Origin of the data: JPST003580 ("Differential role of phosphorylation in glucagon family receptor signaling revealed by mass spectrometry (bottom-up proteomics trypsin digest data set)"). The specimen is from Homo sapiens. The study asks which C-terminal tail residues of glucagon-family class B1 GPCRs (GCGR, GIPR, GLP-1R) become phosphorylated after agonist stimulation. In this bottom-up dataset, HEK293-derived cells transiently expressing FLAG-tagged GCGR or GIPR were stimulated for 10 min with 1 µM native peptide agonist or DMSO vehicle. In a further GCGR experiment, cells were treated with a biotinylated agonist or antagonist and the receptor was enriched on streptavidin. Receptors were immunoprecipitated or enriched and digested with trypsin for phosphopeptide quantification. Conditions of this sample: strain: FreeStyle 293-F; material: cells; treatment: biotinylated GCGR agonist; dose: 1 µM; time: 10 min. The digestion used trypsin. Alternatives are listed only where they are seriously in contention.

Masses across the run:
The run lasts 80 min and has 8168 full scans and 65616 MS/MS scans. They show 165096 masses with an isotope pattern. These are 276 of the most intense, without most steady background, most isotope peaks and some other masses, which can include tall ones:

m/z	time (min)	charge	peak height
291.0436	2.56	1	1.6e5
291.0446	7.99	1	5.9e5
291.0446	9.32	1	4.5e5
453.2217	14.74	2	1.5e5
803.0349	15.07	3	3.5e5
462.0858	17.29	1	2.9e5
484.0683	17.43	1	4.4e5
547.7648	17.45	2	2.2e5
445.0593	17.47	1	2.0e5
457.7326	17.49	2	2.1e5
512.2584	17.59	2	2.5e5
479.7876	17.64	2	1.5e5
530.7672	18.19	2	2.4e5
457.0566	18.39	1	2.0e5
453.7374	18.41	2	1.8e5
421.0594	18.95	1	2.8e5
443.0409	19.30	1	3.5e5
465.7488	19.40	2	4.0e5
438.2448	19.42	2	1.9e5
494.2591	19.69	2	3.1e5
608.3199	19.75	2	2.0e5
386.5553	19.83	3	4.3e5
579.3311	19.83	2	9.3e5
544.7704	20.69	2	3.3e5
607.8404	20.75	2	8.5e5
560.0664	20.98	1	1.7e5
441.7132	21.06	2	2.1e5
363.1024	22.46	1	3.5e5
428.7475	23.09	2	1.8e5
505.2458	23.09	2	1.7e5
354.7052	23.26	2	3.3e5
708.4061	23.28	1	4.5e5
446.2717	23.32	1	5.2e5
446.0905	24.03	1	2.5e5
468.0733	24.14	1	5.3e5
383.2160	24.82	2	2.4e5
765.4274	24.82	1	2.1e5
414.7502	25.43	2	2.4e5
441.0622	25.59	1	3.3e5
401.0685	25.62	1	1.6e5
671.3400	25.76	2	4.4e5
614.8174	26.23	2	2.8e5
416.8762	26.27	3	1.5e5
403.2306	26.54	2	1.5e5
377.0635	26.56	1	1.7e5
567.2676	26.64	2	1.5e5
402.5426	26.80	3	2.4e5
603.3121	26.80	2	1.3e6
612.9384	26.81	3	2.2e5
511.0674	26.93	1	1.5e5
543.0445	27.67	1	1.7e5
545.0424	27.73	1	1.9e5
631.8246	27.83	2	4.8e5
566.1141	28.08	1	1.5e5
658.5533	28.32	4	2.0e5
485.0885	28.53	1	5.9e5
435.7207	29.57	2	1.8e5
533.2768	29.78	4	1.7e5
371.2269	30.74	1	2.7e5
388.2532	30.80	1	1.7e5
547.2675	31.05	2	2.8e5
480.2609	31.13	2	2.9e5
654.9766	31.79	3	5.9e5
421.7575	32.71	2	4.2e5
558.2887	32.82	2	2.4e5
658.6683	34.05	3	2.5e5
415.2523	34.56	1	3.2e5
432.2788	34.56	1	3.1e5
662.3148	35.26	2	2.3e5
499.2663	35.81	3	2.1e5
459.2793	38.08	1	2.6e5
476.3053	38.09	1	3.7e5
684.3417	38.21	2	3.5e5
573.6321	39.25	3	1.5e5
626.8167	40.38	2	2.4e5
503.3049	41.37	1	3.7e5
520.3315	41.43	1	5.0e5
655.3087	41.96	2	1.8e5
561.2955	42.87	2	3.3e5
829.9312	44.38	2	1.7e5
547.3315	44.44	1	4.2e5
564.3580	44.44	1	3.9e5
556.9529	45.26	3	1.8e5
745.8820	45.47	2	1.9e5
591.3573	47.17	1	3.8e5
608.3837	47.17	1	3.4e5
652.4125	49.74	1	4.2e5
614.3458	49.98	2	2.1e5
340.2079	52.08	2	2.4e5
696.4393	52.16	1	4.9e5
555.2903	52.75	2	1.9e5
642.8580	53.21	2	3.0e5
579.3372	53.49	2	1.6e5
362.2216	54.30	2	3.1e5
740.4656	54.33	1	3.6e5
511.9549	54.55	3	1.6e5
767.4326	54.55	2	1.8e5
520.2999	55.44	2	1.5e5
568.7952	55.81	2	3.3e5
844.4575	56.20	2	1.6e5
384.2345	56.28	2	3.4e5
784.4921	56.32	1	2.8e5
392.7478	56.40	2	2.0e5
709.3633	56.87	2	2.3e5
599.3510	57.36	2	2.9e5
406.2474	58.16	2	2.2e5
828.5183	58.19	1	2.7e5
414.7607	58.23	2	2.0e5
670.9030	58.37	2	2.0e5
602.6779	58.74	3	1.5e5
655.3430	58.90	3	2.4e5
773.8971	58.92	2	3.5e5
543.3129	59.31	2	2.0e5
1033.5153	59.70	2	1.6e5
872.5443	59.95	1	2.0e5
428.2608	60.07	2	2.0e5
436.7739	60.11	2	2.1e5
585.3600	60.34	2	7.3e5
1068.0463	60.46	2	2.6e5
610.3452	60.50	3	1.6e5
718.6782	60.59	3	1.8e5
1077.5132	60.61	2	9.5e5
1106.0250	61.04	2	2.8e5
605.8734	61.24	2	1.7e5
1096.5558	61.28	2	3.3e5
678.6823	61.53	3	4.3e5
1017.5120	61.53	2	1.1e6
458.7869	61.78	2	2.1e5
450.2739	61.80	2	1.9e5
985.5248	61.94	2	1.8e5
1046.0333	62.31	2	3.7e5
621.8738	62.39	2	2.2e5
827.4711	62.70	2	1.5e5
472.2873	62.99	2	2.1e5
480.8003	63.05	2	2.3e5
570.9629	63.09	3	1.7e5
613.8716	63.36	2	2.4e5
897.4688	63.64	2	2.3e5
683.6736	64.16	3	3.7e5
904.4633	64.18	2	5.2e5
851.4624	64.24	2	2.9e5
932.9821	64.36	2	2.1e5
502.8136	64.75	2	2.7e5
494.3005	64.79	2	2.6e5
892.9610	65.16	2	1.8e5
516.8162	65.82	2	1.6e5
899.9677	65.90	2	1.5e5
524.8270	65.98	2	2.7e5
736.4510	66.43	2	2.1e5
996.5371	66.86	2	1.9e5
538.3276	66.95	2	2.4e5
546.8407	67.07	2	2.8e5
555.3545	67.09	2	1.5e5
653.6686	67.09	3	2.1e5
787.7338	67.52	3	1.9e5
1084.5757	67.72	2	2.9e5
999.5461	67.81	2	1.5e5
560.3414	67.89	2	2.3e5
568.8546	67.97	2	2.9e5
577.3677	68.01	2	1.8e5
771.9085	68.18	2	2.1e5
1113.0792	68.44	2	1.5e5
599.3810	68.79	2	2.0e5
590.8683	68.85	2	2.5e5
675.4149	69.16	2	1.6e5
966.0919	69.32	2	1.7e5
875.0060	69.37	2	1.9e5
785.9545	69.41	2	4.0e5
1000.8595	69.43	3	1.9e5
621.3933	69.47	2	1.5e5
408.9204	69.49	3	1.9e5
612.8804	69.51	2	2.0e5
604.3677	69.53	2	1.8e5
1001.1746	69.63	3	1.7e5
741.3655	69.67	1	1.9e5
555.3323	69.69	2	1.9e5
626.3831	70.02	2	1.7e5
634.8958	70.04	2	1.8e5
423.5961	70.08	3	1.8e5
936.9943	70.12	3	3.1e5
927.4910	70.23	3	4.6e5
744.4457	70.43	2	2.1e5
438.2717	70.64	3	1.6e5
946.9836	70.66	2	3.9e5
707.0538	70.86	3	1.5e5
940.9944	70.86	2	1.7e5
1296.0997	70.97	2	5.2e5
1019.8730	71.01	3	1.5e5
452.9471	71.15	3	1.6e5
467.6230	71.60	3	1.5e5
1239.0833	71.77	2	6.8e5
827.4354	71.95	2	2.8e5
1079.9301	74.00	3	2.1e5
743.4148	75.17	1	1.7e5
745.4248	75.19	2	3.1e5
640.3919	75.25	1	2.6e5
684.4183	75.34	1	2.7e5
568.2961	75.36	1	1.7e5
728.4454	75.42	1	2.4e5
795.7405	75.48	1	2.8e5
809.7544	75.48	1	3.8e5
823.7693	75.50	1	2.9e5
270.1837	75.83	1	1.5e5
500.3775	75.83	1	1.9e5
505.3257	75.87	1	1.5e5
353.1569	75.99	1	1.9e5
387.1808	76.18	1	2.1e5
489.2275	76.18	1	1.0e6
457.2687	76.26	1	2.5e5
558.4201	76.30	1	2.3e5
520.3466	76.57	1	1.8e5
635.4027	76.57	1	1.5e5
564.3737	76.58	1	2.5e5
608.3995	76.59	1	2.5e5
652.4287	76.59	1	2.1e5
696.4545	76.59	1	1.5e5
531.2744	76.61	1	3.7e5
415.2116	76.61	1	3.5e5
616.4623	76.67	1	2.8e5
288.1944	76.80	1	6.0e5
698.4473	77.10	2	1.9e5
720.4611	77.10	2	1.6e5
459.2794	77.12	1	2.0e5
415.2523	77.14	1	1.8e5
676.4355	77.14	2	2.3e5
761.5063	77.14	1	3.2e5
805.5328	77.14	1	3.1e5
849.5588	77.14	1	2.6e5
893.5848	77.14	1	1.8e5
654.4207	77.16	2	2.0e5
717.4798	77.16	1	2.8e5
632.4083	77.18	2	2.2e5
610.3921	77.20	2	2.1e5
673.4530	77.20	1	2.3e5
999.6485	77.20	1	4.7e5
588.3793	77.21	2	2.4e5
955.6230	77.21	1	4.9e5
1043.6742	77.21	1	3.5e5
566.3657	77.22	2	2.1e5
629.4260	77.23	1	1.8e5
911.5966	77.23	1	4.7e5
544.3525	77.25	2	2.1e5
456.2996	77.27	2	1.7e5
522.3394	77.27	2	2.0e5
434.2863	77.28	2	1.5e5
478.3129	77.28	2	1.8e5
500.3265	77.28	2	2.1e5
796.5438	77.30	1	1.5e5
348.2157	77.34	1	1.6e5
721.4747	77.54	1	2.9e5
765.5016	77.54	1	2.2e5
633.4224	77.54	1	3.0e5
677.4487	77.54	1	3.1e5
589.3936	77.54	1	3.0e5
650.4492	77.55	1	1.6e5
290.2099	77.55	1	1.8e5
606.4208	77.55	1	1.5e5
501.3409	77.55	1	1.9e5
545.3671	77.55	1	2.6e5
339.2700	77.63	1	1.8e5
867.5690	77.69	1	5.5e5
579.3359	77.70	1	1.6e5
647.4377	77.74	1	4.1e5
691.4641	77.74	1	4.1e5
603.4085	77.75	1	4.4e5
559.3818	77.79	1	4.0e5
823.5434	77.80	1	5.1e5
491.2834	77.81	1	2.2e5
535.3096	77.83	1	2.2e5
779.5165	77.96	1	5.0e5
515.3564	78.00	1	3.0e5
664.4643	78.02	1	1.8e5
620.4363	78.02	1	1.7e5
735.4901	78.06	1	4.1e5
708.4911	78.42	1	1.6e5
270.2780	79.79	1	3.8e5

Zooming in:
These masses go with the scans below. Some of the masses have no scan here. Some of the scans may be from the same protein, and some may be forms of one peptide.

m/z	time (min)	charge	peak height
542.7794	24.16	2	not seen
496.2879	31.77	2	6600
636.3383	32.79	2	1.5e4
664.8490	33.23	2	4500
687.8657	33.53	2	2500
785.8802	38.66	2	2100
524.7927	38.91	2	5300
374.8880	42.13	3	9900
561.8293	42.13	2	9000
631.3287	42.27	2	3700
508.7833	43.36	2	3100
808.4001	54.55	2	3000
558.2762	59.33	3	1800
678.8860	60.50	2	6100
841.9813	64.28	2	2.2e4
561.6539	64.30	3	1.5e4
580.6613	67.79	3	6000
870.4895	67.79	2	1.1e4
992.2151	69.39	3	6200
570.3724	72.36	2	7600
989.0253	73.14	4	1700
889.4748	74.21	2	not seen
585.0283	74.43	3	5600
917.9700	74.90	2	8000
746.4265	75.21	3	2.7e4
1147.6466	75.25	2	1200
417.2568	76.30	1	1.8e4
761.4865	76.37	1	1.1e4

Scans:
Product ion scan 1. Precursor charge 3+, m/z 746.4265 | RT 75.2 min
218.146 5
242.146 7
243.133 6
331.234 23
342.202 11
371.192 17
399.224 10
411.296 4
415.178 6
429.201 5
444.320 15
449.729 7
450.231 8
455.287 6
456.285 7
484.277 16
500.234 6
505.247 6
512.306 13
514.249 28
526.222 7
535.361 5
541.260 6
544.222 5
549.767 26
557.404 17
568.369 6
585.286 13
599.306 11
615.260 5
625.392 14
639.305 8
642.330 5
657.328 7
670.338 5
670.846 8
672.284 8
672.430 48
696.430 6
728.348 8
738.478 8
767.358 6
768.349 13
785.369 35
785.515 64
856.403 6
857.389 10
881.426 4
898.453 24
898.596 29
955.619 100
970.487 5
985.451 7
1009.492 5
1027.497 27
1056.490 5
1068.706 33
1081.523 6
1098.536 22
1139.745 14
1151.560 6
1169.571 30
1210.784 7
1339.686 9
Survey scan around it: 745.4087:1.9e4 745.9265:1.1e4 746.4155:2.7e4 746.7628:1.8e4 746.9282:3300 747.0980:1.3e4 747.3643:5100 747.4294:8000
Labelled peaks: 243.133 -> internal EL | 331.234 -> y3 | 342.202 -> internal LLD | 371.192 -> b3 | 399.224 -> internal GLLD | 411.296 -> internal IILA | 429.201 -> internal GELE | 444.320 -> y4 | 455.287 -> internal LLDI | 456.285 -> a4 | 484.277 -> b4 | 557.404 -> y5 | 599.306 -> b5 | 639.305 -> b6-NH3 | 672.430 -> y6 | 767.358 -> b7-H2O | 768.349 -> b7-NH3 | 785.369 -> b7 | 785.515 -> y7 | 881.426 -> b8-NH3 | 898.453 -> b8 | 898.596 -> y8 | 955.619 -> y9 | 1009.492 -> b9-H2O | 1027.497 -> b9 | 1068.706 -> y10 | 1098.536 -> b10 | 1139.745 -> y11 | 1151.560 -> b11-H2O | 1169.571 -> b11 | 1210.784 -> y12 | 1339.686 -> b13
Ranked matches:
1. LQELDGELEAALGLLDIILAK (99%)

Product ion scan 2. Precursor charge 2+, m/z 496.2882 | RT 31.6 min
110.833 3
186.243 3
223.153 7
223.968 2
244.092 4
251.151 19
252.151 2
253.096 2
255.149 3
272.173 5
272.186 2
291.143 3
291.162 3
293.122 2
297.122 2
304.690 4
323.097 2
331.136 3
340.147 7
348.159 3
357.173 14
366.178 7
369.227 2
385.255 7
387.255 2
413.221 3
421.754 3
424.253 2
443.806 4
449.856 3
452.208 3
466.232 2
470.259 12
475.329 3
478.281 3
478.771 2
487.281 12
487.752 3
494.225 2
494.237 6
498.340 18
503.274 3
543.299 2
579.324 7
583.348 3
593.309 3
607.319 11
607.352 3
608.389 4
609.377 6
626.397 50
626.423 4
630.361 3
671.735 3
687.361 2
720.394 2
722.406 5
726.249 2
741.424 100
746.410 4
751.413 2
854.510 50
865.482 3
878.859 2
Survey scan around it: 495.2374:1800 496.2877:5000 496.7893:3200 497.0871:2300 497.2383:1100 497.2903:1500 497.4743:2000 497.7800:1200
Labelled peaks: 223.153 -> a2 | 244.092 -> internal DQ | 251.151 -> b2 | 255.149 -> y2-NH3 | 272.173 -> y2 | 366.178 -> b3 | 385.255 -> y3 | 470.259 -> internal LDQI | 487.281 -> precursor-H2O++ | 494.237 -> b4 | 498.340 -> y4 | 579.324 -> a5 | 607.319 -> b5 | 609.377 -> y5-NH3 | 626.397 -> y5 | 741.424 -> y6 | 854.510 -> y7
Ranked matches:
1. HLDQIIPR (99%)

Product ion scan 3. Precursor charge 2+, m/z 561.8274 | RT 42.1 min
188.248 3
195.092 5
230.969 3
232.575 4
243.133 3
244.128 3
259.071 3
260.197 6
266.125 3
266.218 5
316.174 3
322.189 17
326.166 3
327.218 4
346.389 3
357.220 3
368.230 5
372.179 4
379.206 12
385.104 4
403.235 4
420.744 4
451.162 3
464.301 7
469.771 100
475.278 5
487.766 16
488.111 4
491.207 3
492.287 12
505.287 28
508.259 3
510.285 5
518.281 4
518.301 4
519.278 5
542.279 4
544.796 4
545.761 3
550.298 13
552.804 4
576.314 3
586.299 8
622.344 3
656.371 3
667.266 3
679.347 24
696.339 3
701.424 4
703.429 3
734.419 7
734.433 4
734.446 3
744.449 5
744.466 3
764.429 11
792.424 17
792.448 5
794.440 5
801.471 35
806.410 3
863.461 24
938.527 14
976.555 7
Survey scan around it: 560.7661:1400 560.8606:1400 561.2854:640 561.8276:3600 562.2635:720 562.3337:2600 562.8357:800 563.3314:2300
Labelled peaks: 243.133 -> internal LE | 260.197 -> y2 | 266.125 -> internal AHG | 322.189 -> b3 | 372.179 -> internal LEE | 379.206 -> b4 | 464.301 -> a5 | 469.771 -> y8++ | 492.287 -> b5 | 505.287 -> y9++ | 518.281 -> y4 | 734.419 -> b7 | 744.449 -> y6 | 801.471 -> y7 | 863.461 -> b8 | 938.527 -> y8 | 976.555 -> b9
Ranked matches:
1. LAHGLLEELK (99%)

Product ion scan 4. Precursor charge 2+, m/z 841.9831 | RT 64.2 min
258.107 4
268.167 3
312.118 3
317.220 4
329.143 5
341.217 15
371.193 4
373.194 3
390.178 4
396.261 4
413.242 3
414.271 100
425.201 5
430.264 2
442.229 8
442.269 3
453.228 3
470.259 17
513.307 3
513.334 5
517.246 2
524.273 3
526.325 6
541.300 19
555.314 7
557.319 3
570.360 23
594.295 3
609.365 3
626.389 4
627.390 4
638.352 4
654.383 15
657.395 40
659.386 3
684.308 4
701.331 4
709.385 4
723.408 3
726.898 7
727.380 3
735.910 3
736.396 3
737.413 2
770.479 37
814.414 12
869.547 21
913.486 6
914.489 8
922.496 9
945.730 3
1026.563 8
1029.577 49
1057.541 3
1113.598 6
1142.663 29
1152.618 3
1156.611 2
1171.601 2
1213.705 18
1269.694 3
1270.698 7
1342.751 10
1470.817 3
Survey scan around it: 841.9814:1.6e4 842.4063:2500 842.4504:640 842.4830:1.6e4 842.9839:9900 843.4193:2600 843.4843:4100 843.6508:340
Labelled peaks: 258.107 -> internal QE | 268.167 -> internal PGL | 317.220 -> y3 | 341.217 -> b3 | 371.193 -> internal LQE | 373.194 -> internal LC[Carbamidomethyl]V | 396.261 -> y4-H2O | 414.271 -> y4 | 442.229 -> internal LQEA | 442.269 -> a4 | 453.228 -> b4-NH3 | 470.259 -> b4 | 513.307 -> a5 | 513.334 -> y5 | 524.273 -> b5-NH3 | 541.300 -> b5 | 570.360 -> y6 | 626.389 -> a6 | 654.383 -> b6 | 657.395 -> y7 | 726.898 -> y14-H2O++ | 727.380 -> y14-NH3++ | 735.910 -> y14++ | 770.479 -> y8 | 814.414 -> b7 | 869.547 -> y9 | 913.486 -> b8 | 1026.563 -> b9 | 1029.577 -> y10 | 1113.598 -> b10 | 1142.663 -> y11 | 1152.618 -> b11-H2O | 1213.705 -> y12 | 1269.694 -> b12 | 1342.751 -> y13 | 1470.817 -> y14
Ranked matches:
1. VLQEALC[Carbamidomethyl]VISGVPGLK (99%)

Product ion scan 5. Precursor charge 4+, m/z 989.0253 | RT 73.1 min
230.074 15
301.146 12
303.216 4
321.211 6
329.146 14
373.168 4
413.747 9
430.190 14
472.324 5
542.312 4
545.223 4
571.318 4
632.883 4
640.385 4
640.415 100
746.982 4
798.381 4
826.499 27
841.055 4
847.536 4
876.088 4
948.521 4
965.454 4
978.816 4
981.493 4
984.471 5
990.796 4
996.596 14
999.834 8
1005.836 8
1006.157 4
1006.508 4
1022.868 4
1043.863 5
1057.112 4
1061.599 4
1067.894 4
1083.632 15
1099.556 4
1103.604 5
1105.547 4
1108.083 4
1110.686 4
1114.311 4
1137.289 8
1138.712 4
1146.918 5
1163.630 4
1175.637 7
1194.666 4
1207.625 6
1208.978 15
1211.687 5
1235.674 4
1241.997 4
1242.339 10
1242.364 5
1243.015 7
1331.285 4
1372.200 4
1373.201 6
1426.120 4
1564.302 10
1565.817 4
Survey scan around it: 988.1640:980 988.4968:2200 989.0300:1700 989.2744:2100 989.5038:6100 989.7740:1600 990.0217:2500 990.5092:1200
Labelled peaks: 230.074 -> b2 | 301.146 -> a3 | 329.146 -> b3 | 413.747 -> y7++ | 430.190 -> b4 | 472.324 -> y4 | 542.312 -> y10++ | 545.223 -> b5 | 640.415 -> y6 | 826.499 -> y7 | 996.596 -> y9 | 1083.632 -> y10 | 1194.666 -> y11-NH3 | 1208.978 -> y33+++ | 1211.687 -> y11 | 1241.997 -> y34+++ | 1242.339 -> y34+++ 13C | 1564.302 -> b29++
Ranked matches:
1. [Carbamidomethyl]-GDVTDTEQLAQEMLIISHHPSLVAVQSGLWPALLAR (40%)
2. anything else (60%)

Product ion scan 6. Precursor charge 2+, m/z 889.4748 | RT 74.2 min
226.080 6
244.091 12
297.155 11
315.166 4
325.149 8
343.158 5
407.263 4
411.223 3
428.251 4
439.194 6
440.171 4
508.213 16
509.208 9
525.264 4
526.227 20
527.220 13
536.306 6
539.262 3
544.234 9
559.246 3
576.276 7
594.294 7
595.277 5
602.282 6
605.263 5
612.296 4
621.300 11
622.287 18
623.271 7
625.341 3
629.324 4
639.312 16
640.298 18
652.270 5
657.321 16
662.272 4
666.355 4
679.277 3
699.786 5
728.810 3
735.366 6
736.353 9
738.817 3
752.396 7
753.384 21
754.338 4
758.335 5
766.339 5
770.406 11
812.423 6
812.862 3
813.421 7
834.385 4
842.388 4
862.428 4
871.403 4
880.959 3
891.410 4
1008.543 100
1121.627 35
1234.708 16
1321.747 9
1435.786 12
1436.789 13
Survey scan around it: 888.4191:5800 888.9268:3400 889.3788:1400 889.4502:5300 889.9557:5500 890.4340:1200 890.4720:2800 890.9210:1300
Labelled peaks: 226.080 -> b2-H2O | 244.091 -> b2 | 315.166 -> a3 | 325.149 -> b3-H2O | 343.158 -> b3 | 407.263 -> y3 | 428.251 -> internal NSLL | 439.194 -> b4-H2O | 440.171 -> b4-NH3 | 526.227 -> b5-H2O | 527.220 -> b5-NH3 | 536.306 -> y4 | 544.234 -> b5 | 602.282 -> internal PVFEE | 629.324 -> a6 | 639.312 -> b6-H2O | 640.298 -> b6-NH3 | 657.321 -> b6 | 752.396 -> b7-H2O | 753.384 -> b7-NH3 | 770.406 -> b7 | 812.423 -> y6 | 880.959 -> precursor-NH3++ | 1008.543 -> y8 | 1121.627 -> y9 | 1234.708 -> y10 | 1321.747 -> y11 | 1435.786 -> y12 | 1436.789 -> y12 13C
Ranked matches:
1. ENVNSLLPVFEEFLK (99%)

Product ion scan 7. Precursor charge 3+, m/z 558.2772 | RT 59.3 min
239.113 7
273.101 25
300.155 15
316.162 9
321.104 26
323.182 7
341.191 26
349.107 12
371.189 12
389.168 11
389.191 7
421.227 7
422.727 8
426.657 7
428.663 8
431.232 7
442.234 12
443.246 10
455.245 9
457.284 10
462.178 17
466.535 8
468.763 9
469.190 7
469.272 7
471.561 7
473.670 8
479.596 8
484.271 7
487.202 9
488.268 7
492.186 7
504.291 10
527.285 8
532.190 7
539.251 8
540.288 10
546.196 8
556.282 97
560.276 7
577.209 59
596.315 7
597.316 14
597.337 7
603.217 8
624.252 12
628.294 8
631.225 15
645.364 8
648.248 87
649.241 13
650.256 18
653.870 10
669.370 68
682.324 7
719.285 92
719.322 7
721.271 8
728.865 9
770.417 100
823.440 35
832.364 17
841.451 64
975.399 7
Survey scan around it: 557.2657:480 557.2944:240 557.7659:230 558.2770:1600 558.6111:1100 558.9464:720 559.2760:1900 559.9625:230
Labelled peaks: 239.113 -> internal TH | 300.155 -> internal LDA | 321.104 -> a2 | 323.182 -> y3-H2O | 341.191 -> y3 | 349.107 -> b2 | 371.189 -> internal LDAA | 421.227 -> y8++ | 442.234 -> y4 | 462.178 -> b3 | 468.763 -> y9-H2O++ | 504.291 -> y10-H2O++ | 539.251 -> y5-NH3 | 540.288 -> y11-NH3++ | 556.282 -> y5 | 577.209 -> b4 | 597.316 -> y12-H2O++ | 648.248 -> b5 | 653.870 -> y13-H2O++ | 669.370 -> y6 | 719.285 -> b6 | 770.417 -> y7 | 823.440 -> y8-H2O | 832.364 -> b7 | 841.451 -> y8
Ranked matches:
1. [Carbamidomethyl]-C[Carbamidomethyl]MLDAALATLNTHGK (75%)
2. anything else (25%)

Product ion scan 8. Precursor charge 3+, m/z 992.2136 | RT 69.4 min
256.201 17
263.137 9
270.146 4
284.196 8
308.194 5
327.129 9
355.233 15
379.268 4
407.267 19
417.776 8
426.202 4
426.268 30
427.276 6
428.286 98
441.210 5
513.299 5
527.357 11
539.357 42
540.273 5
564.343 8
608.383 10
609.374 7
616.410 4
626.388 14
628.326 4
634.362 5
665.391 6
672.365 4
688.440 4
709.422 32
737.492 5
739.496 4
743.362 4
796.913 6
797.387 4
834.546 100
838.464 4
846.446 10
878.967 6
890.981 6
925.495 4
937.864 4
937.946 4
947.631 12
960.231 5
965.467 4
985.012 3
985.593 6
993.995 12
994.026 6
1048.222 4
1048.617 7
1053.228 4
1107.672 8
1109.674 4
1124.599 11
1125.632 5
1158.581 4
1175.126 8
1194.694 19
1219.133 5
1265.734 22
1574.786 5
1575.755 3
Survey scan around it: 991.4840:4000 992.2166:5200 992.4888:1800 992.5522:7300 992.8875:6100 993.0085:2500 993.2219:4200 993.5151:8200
Labelled peaks: 256.201 -> a2 | 284.196 -> b2 | 355.233 -> b3 | 407.267 -> internal PPLV | 417.776 -> y8++ | 426.268 -> b4 | 428.286 -> y4 | 441.210 -> internal PSQQ | 527.357 -> y5 | 539.357 -> b5 | 608.383 -> b6-H2O | 626.388 -> b6 | 709.422 -> b7-H2O | 737.492 -> y7 | 834.546 -> y8 | 846.446 -> y16-NH3++ | 947.631 -> y9 | 1107.672 -> y10 | 1124.599 -> y21++ | 1175.126 -> y22++ | 1194.694 -> y11 | 1265.734 -> y12
Ranked matches:
1. [Carbamidomethyl]-LIAALSTPSQQVQESVASC[Carbamidomethyl]LPPLVPAIK (75%)
2. anything else (25%)

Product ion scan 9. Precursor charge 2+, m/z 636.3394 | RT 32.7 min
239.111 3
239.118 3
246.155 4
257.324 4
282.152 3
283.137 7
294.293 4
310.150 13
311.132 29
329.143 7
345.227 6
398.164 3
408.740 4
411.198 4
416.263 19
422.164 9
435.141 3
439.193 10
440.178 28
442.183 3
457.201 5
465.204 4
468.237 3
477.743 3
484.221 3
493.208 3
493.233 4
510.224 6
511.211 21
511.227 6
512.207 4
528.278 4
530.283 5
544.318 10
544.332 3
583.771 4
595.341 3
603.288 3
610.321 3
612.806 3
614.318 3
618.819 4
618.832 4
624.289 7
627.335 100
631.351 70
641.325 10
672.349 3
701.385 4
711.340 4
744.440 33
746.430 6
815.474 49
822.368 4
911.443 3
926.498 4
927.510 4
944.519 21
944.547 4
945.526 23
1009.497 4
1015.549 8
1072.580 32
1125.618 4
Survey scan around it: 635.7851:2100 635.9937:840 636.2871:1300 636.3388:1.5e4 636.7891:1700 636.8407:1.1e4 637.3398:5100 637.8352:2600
Labelled peaks: 239.111 -> b3-H2O | 246.155 -> y2 | 310.150 -> b4-H2O | 311.132 -> b4-NH3 | 329.143 -> internal AGAE | 345.227 -> y3 | 416.263 -> y4 | 439.193 -> b5-H2O | 440.178 -> b5-NH3 | 457.201 -> b5 | 510.224 -> b6-H2O | 511.211 -> b6-NH3 | 528.278 -> y11-NH3++ | 544.318 -> y5 | 614.318 -> y6-NH3 | 624.289 -> b7-NH3 | 627.335 -> precursor-H2O++ | 631.351 -> y6 | 641.325 -> b7 | 711.340 -> b8-NH3 | 744.440 -> y7 | 815.474 -> y8 | 926.498 -> y9-H2O | 944.519 -> y9 | 945.526 -> y9 13C | 1009.497 -> b11-NH3 | 1015.549 -> y10 | 1072.580 -> y11 | 1125.618 -> y12-H2O
Ranked matches:
1. QAGAEALSQAVAR (99%)

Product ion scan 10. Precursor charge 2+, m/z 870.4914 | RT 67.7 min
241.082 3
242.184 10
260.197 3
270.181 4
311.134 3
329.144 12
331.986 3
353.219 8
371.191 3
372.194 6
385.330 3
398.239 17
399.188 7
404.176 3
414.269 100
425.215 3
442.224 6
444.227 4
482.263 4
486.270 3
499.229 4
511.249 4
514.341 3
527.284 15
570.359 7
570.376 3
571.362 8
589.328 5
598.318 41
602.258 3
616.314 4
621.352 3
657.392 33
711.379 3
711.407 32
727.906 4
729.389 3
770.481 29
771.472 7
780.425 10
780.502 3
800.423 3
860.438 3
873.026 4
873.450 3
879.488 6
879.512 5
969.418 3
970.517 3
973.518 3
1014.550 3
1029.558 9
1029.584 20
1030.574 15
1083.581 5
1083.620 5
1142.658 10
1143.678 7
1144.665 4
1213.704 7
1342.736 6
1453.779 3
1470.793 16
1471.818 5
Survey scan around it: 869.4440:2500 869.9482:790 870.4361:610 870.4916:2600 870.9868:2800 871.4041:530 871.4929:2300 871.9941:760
Against scan 4, this peptide measures about 57.02 Da heavier. The peaks in common include that scan's y6, y7, y8, y10, y11, y12, y13 and y14. Shifted by that mass: scan 4's b3 to 398.239, b4 to 527.284, b5 to 598.318, b6 to 711.407, b9 to 1083.581.
Labelled peaks: 242.184 -> a2 | 260.197 -> y2 | 270.181 -> b2 | 311.134 -> internal QEA-H2O | 329.144 -> internal QEA | 371.191 -> internal LQE | 398.239 -> b3 | 414.269 -> y4 | 444.227 -> internal ALC[Carbamidomethyl]V | 486.270 -> internal LC[Carbamidomethyl]VI | 527.284 -> b4 | 570.359 -> y6 | 598.318 -> b5 | 657.392 -> y7 | 711.407 -> b6 | 770.481 -> y8 | 1029.584 -> y10 | 1083.581 -> b9 | 1142.658 -> y11 | 1213.704 -> y12 | 1342.736 -> y13 | 1453.779 -> y14-NH3 | 1470.793 -> y14
Ranked matches:
1. [Carbamidomethyl]-VLQEALC[Carbamidomethyl]VISGVPGLK (75%)
2. anything else (25%)

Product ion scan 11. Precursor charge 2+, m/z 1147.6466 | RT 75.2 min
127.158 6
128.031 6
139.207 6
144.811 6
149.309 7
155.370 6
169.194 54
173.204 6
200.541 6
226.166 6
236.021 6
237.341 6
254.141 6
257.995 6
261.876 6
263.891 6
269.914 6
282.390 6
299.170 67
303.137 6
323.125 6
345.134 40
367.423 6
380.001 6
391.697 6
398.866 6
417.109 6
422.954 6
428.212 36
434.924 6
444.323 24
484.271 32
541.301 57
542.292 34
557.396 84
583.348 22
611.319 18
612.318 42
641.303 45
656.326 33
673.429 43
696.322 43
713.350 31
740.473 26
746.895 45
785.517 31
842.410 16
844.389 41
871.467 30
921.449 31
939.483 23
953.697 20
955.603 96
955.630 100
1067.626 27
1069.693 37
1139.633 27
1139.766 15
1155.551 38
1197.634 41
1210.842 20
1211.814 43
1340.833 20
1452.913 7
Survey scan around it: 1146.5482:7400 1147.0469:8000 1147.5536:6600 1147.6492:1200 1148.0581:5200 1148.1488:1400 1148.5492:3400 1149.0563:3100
Against scan 1, the neutral mass is about 57.02 Da heavier. Recurring here: scan 1's y4, y5, y7 and y9. Shifted by that mass: scan 1's b3 to 428.212, b4 to 541.301, b5 to 656.326, b10 to 1155.551.
Labelled peaks: 299.170 -> b2 | 428.212 -> b3 | 444.323 -> y4 | 541.301 -> b4 | 557.396 -> y5 | 656.326 -> b5 | 696.322 -> b6-NH3 | 713.350 -> b6 | 785.517 -> y7 | 955.630 -> y9 | 1155.551 -> b10 | 1452.913 -> y14
Ranked matches:
1. [Carbamidomethyl]-LQELDGELEAALGLLDIILAK (75%)
2. anything else (25%)

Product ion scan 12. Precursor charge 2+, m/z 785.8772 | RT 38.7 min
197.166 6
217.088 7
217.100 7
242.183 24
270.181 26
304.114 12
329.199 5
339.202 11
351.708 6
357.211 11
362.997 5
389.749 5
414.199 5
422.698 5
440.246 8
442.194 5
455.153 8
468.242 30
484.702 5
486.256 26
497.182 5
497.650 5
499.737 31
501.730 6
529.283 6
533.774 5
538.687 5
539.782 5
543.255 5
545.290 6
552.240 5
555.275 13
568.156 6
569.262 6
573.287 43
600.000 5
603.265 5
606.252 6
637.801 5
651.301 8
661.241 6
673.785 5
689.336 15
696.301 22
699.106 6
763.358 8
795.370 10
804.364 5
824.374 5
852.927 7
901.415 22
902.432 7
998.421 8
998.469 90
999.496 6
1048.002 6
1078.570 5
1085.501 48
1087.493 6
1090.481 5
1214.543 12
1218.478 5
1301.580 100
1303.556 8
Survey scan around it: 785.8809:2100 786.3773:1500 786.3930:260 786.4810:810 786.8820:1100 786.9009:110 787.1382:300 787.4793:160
Labelled peaks: 242.183 -> a2 | 270.181 -> b2 | 304.114 -> internal SES | 339.202 -> b3-H2O | 357.211 -> b3 | 468.242 -> b4-H2O | 486.256 -> b4 | 499.737 -> y8++ | 543.255 -> y9++ | 545.290 -> a5 | 555.275 -> b5-H2O | 573.287 -> b5 | 689.336 -> y5 | 804.364 -> y6 | 901.415 -> y7 | 998.469 -> y8 | 1085.501 -> y9 | 1214.543 -> y10 | 1301.580 -> y11
Ranked matches:
1. [Carbamidomethyl]-VISESPPDQWEAR (65%)
2. anything else (35%)

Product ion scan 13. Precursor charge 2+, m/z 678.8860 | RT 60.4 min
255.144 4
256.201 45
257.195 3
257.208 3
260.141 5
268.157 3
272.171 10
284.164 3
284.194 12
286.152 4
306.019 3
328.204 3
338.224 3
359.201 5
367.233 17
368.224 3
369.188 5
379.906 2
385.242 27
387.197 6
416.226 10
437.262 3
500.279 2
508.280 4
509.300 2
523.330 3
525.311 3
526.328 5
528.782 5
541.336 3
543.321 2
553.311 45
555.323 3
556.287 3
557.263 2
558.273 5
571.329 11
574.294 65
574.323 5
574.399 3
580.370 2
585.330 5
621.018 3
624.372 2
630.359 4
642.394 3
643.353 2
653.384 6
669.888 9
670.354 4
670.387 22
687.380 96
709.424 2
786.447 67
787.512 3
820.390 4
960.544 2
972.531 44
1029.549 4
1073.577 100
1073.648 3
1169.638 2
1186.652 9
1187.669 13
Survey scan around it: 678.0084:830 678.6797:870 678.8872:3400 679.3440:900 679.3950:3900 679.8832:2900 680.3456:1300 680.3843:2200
Labelled peaks: 255.144 -> y2-NH3 | 256.201 -> a2 | 272.171 -> y2 | 284.194 -> b2 | 286.152 -> internal WV | 359.201 -> y3 | 367.233 -> b3-H2O | 385.242 -> b3 | 416.226 -> y4 | 528.782 -> y10-NH3++ | 553.311 -> b4-H2O | 556.287 -> y6-H2O | 557.263 -> y6-NH3 | 571.329 -> b4 | 574.294 -> y6 | 585.330 -> y11-NH3++ | 642.394 -> a5 | 669.888 -> precursor-H2O++ | 670.354 -> y7-NH3 | 670.387 -> b5 | 687.380 -> y7 | 786.447 -> y8 | 972.531 -> y9 | 1073.577 -> y10 | 1169.638 -> y11-NH3 | 1186.652 -> y11
Ranked matches:
1. [Carbamidomethyl]-LLTWVIGTGSPR (90%)

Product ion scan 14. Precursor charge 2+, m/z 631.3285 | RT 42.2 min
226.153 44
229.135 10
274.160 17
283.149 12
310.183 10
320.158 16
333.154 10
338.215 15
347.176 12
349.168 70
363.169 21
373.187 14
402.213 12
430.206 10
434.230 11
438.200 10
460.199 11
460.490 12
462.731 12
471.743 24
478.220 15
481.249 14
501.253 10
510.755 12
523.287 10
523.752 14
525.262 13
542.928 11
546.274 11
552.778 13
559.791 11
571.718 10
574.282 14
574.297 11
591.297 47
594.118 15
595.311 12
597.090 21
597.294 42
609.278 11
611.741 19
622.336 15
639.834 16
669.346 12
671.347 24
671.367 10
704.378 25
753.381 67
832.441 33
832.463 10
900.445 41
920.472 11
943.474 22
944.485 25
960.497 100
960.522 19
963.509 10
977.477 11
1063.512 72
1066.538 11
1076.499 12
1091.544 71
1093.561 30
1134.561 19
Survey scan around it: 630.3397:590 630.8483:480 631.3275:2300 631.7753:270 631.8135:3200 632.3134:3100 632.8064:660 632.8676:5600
Labelled peaks: 274.160 -> a2 | 349.168 -> y3 | 402.213 -> a3 | 430.206 -> b3 | 460.199 -> y4-H2O | 471.743 -> y8-H2O++ | 478.220 -> y4 | 546.274 -> y9++ | 574.282 -> y5-NH3 | 591.297 -> y5 | 671.347 -> b5 | 704.378 -> y6 | 832.441 -> y7 | 943.474 -> y8-NH3 | 944.485 -> y8-NH3 13C | 960.497 -> y8 | 1091.544 -> y9
Ranked matches:
1. [Carbamidomethyl]-LMQQLLESDK (80%)
2. anything else (20%)

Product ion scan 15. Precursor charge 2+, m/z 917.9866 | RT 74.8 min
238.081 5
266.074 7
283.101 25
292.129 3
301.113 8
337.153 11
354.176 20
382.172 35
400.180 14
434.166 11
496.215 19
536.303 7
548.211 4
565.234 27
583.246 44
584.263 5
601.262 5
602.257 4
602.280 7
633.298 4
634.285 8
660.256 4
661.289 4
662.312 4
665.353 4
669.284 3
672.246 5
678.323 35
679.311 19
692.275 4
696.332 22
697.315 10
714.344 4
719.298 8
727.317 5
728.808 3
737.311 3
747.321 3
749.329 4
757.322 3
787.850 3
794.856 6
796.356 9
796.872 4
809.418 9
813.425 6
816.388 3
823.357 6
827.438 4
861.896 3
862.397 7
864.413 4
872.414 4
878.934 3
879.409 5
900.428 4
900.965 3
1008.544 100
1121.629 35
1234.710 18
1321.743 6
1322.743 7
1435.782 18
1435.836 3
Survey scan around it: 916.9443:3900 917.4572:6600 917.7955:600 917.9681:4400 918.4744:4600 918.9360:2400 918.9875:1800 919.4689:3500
Labelled peaks: 283.101 -> b2-H2O | 301.113 -> b2 | 382.172 -> b3-H2O | 400.180 -> b3 | 496.215 -> b4-H2O | 536.303 -> y4 | 583.246 -> b5-H2O | 601.262 -> b5 | 602.280 -> internal PVFEE | 665.353 -> y5 | 696.332 -> b6-H2O | 697.315 -> b6-NH3 | 714.344 -> b6 | 809.418 -> b7-H2O | 827.438 -> b7 | 1008.544 -> y8 | 1121.629 -> y9 | 1234.710 -> y10 | 1321.743 -> y11 | 1322.743 -> y11 13C | 1435.782 -> y12
Ranked matches:
1. [Carbamidomethyl]-ENVNSLLPVFEEFLK (35%)
2. E[Carbamidomethyl]NVNSLLPVFEEFLK (20%)
3. anything else (45%)
The fragments leave the site open.

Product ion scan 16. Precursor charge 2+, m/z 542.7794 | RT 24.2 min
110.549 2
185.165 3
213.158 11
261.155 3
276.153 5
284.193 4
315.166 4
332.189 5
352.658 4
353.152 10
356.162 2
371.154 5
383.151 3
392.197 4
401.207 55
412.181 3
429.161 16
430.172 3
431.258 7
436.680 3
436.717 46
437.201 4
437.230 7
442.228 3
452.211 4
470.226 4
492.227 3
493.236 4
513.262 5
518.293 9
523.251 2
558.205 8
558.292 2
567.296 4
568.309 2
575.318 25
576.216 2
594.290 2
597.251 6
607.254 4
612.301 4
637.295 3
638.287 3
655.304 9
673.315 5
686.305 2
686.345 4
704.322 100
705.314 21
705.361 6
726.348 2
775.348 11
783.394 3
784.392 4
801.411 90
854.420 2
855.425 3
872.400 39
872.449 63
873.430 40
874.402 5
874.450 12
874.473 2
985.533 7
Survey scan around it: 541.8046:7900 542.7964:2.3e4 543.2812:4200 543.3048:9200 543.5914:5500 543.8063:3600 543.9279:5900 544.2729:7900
Labelled peaks: 185.165 -> a2 | 213.158 -> b2 | 276.153 -> y2 | 352.658 -> y6++ | 429.161 -> internal PDTD | 492.227 -> y4 | 493.236 -> y9++ | 558.205 -> internal PDTDE | 575.318 -> b6-H2O | 597.251 -> internal PAPDTD | 607.254 -> y5 | 686.305 -> y6-H2O | 704.322 -> y6 | 775.348 -> y7 | 872.400 -> y8
Ranked matches:
1. VLPAPDTDEK (99%)

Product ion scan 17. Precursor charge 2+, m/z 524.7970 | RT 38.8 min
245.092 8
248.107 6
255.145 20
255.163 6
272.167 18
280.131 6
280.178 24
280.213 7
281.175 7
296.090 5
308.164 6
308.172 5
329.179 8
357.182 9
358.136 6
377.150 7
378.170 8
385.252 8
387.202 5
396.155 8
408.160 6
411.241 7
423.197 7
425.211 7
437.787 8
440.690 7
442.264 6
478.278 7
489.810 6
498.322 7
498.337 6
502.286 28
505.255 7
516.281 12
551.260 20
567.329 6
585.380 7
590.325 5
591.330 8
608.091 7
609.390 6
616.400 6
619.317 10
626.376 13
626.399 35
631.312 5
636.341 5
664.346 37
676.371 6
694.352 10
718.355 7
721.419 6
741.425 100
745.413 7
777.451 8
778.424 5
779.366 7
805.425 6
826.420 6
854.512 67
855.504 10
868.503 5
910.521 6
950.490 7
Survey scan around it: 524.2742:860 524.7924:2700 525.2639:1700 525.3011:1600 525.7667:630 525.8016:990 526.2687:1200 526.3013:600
Relative to scan 2, this peptide measures about 57.02 Da heavier. Shared peaks include scan 2's y2, y3, y4, y5, y6 and y7. Moved by the same mass: that scan's b2 to 308.172, b3 to 423.197, b4 to 551.260, b5 to 664.346.
Labelled peaks: 255.145 -> y2-NH3 | 272.167 -> y2 | 280.178 -> a2 | 308.172 -> b2 | 385.252 -> y3 | 423.197 -> b3 | 498.337 -> y4 | 516.281 -> precursor-NH3++ | 551.260 -> b4 | 626.399 -> y5 | 664.346 -> b5 | 741.425 -> y6 | 854.512 -> y7
Ranked matches:
1. [Carbamidomethyl]-HLDQIIPR (60%)
2. H[Carbamidomethyl]LDQIIPR (30%)
The fragments leave the site open.

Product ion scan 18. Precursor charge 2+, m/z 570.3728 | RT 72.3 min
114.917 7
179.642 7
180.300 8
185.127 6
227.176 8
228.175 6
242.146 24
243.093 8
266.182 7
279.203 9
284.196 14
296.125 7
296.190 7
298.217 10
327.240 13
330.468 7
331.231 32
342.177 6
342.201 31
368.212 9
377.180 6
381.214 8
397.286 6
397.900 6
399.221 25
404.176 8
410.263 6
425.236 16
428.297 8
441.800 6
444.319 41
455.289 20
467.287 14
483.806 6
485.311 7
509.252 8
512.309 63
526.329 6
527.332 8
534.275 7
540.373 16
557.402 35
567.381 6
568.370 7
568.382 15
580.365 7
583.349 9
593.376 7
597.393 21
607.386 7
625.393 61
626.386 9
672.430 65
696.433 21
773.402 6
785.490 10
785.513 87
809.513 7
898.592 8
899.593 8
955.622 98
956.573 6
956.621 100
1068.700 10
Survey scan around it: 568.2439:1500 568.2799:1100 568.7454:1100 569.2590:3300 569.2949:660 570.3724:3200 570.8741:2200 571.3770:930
Against scan 1, this peptide measures about 1097.53 Da lighter. Recurring here: scan 1's y3, y4, y5, y6, y7, y8, y9 and y10.
Labelled peaks: 185.127 -> b2 | 227.176 -> internal LL | 242.146 -> b3 | 279.203 -> y5++ | 284.196 -> internal LGL | 331.231 -> y3 | 342.201 -> internal LLD | 399.221 -> internal GLLD | 444.319 -> y4 | 455.289 -> internal LLDI | 540.373 -> y5-NH3 | 557.402 -> y5 | 583.349 -> b6 | 672.430 -> y6 | 696.433 -> b7 | 785.513 -> y7 | 809.513 -> b8 | 898.592 -> y8 | 899.593 -> y8 13C | 955.622 -> y9 | 956.621 -> y9 13C | 1068.700 -> y10
Ranked matches:
1. ALGLLDIILAK (99%)

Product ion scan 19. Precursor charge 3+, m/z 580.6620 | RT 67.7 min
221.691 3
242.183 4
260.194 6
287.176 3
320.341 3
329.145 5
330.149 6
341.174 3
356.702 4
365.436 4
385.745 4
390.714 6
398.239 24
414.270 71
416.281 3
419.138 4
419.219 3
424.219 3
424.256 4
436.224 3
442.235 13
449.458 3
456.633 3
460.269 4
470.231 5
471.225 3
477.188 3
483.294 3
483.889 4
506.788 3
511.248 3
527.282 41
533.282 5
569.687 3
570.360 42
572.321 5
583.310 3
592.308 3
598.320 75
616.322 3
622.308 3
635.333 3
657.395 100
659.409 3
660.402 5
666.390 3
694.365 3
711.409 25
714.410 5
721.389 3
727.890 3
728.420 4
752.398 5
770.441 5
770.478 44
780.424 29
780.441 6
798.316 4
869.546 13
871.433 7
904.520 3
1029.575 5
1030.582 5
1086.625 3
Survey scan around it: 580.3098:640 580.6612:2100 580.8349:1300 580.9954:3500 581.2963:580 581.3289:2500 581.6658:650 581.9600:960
Compared with scan 4, the neutral mass is about 57.01 Da heavier. Shared peaks include that scan's y4, y6, y7, y8, y9 and y10. Shifted by that mass: scan 4's b3 to 398.239, b4 to 527.282, b5 to 598.320, b6 to 711.409, b7 to 871.433.
Labelled peaks: 242.183 -> a2 | 260.194 -> y2 | 329.145 -> internal QEA | 385.745 -> y8++ | 398.239 -> b3 | 414.270 -> y4 | 527.282 -> b4 | 570.360 -> y6 | 598.320 -> b5 | 657.395 -> y7 | 711.409 -> b6 | 770.478 -> y8 | 869.546 -> y9 | 871.433 -> b7 | 1029.575 -> y10 | 1030.582 -> y10 13C
Ranked matches:
1. [Carbamidomethyl]-VLQEALC[Carbamidomethyl]VISGVPGLK (75%)
2. anything else (25%)

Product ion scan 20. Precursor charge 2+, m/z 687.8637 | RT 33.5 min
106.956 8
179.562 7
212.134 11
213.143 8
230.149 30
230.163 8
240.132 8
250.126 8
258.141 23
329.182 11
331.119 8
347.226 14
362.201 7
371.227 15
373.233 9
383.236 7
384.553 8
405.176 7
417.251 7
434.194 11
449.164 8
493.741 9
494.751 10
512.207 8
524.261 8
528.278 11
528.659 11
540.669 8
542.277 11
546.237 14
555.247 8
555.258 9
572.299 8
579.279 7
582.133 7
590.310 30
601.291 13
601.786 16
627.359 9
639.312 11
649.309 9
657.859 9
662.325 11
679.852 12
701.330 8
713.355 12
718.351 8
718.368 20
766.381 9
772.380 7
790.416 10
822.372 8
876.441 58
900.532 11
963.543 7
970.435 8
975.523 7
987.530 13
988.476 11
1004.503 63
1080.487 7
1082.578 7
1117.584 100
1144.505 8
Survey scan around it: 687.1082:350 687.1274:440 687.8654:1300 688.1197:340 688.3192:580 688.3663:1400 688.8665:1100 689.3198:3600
Labelled peaks: 230.149 -> a2 | 240.132 -> b2-H2O | 258.141 -> b2 | 329.182 -> internal IQS | 347.226 -> y3 | 371.227 -> b3 | 493.741 -> y9-H2O++ | 572.299 -> y5-H2O | 590.310 -> y5 | 701.330 -> y6-NH3 | 718.368 -> y6 | 772.380 -> y7-NH3 | 876.441 -> y8 | 1004.503 -> y9 | 1117.584 -> y10
Ranked matches:
1. [Carbamidomethyl]-SIIQSAQQDSIK (70%)
2. anything else (30%)

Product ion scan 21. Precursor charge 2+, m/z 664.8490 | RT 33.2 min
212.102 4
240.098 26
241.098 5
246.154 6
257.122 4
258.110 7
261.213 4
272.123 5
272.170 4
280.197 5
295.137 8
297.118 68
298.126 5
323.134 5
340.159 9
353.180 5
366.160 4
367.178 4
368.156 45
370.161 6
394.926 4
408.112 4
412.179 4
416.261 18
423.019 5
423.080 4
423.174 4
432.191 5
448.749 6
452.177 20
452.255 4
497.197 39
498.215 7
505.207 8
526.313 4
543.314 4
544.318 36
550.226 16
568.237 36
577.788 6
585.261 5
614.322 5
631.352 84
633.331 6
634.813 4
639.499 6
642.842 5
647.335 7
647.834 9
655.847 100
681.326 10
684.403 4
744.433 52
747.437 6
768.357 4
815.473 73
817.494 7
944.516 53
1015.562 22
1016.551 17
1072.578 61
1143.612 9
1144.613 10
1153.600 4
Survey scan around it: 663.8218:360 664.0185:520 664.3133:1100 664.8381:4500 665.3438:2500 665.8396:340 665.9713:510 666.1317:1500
Labelled peaks: none made
Ranked matches: unknown

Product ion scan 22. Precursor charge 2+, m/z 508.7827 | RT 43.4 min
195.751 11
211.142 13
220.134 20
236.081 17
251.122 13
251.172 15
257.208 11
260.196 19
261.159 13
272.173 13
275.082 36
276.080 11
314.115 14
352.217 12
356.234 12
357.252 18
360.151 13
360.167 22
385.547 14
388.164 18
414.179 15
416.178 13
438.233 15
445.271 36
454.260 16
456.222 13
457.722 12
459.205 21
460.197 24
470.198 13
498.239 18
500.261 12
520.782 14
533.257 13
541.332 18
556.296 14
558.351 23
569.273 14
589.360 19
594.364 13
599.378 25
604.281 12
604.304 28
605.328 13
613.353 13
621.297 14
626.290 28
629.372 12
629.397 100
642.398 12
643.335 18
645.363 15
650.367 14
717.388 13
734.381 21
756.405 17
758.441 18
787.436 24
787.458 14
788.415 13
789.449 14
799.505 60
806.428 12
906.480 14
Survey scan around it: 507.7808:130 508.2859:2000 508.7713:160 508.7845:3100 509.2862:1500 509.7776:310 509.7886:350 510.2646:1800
Labelled peaks: 261.159 -> y2 | 275.082 -> b2 | 360.167 -> a3 | 388.164 -> b3 | 445.271 -> y4 | 459.205 -> b4 | 500.261 -> precursor-NH3++ | 541.332 -> y5-NH3 | 558.351 -> y5 | 629.397 -> y6 | 643.335 -> b6 | 756.405 -> b7 | 799.505 -> y8
Ranked matches:
1. [Carbamidomethyl]-C[Carbamidomethyl]GLALALNK (90%)

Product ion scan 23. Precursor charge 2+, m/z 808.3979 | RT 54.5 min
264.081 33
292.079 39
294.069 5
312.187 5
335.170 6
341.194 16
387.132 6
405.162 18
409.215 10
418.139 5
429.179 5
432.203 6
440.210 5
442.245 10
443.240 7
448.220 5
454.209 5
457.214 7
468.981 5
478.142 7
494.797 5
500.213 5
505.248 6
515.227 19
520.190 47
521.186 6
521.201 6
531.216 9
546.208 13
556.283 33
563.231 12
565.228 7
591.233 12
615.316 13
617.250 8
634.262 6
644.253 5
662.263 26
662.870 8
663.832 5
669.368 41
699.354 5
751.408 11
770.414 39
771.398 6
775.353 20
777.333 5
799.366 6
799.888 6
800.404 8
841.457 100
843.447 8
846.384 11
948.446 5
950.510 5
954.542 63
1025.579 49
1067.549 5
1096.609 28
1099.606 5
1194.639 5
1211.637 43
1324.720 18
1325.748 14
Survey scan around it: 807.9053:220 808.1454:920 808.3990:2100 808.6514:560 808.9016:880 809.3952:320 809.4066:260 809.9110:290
Labelled peaks: 264.081 -> a2 | 292.079 -> b2 | 341.194 -> y3 | 405.162 -> b3 | 442.245 -> y4 | 520.190 -> b4 | 556.283 -> y5 | 563.231 -> a5 | 591.233 -> b5 | 644.253 -> b6-H2O | 662.263 -> b6 | 662.870 -> y13++ | 669.368 -> y6 | 770.414 -> y7 | 775.353 -> b7 | 799.888 -> precursor-NH3++ | 841.457 -> y8 | 846.384 -> b8 | 954.542 -> y9 | 1025.579 -> y10 | 1096.609 -> y11 | 1211.637 -> y12 | 1324.720 -> y13
Ranked matches:
1. C[Carbamidomethyl]MLDAALATLNTHGK (99%)

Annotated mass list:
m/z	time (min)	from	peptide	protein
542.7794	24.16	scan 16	VLPAPDTDEK	GCN1
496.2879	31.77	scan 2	HLDQIIPR	GCN1
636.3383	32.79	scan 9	QAGAEALSQAVAR	GCN1
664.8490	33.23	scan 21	not assigned	-
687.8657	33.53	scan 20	[Carbamidomethyl]-SIIQSAQQDSIK (uncertain)	GCN1, if the peptide is right
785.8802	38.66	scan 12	[Carbamidomethyl]-VISESPPDQWEAR (uncertain)	GCN1, if the peptide is right
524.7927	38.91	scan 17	[Carbamidomethyl]-HLDQIIPR (site uncertain)	GCN1
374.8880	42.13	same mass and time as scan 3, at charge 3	LAHGLLEELK	GCN1
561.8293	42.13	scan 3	LAHGLLEELK	GCN1
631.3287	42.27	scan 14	[Carbamidomethyl]-LMQQLLESDK (uncertain)	GCN1, if the peptide is right
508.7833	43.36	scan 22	[Carbamidomethyl]-C[Carbamidomethyl]GLALALNK	GCN1
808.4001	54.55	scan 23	C[Carbamidomethyl]MLDAALATLNTHGK	GCN1
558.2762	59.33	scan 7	[Carbamidomethyl]-C[Carbamidomethyl]MLDAALATLNTHGK (uncertain)	GCN1, if the peptide is right
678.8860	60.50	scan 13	[Carbamidomethyl]-LLTWVIGTGSPR	GCN1
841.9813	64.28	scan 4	VLQEALC[Carbamidomethyl]VISGVPGLK	GCN1
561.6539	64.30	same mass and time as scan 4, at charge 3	VLQEALC[Carbamidomethyl]VISGVPGLK	GCN1
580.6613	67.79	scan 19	[Carbamidomethyl]-VLQEALC[Carbamidomethyl]VISGVPGLK (uncertain)	GCN1, if the peptide is right
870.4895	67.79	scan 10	[Carbamidomethyl]-VLQEALC[Carbamidomethyl]VISGVPGLK (uncertain)	GCN1, if the peptide is right
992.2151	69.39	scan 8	[Carbamidomethyl]-LIAALSTPSQQVQESVASC[Carbamidomethyl]LPPLVPAIK (uncertain)	GCN1, if the peptide is right
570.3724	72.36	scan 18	ALGLLDIILAK	GCN1
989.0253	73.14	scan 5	[Carbamidomethyl]-GDVTDTEQLAQEMLIISHHPSLVAVQSGLWPALLAR (only a guess)	GCN1, if the peptide is right
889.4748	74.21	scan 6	ENVNSLLPVFEEFLK	GCN1
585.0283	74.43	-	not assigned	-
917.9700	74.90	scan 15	[Carbamidomethyl]-ENVNSLLPVFEEFLK (only a guess)	GCN1, if the peptide is right
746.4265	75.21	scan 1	LQELDGELEAALGLLDIILAK	GCN1
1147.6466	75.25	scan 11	[Carbamidomethyl]-LQELDGELEAALGLLDIILAK (uncertain)	GCN1, if the peptide is right
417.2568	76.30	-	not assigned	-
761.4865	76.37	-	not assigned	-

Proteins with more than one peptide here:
- Scans 1, 2, 3, 4, 6, 9, 13, 16, 17, 18, 22 and 23: 11 peptides of Stalled ribosome sensor GCN1 (GCN1, Q92616). These scans cover residues 600-609, 642-657, 705-712, 848-868, 1043-1054, 1112-1121, 1177-1189, 1235-1243 and 1275-1304 of its 2671 residues. Scans 5, 7, 8, 10, 11, 12, 14, 15, 19 and 20 may belong here too.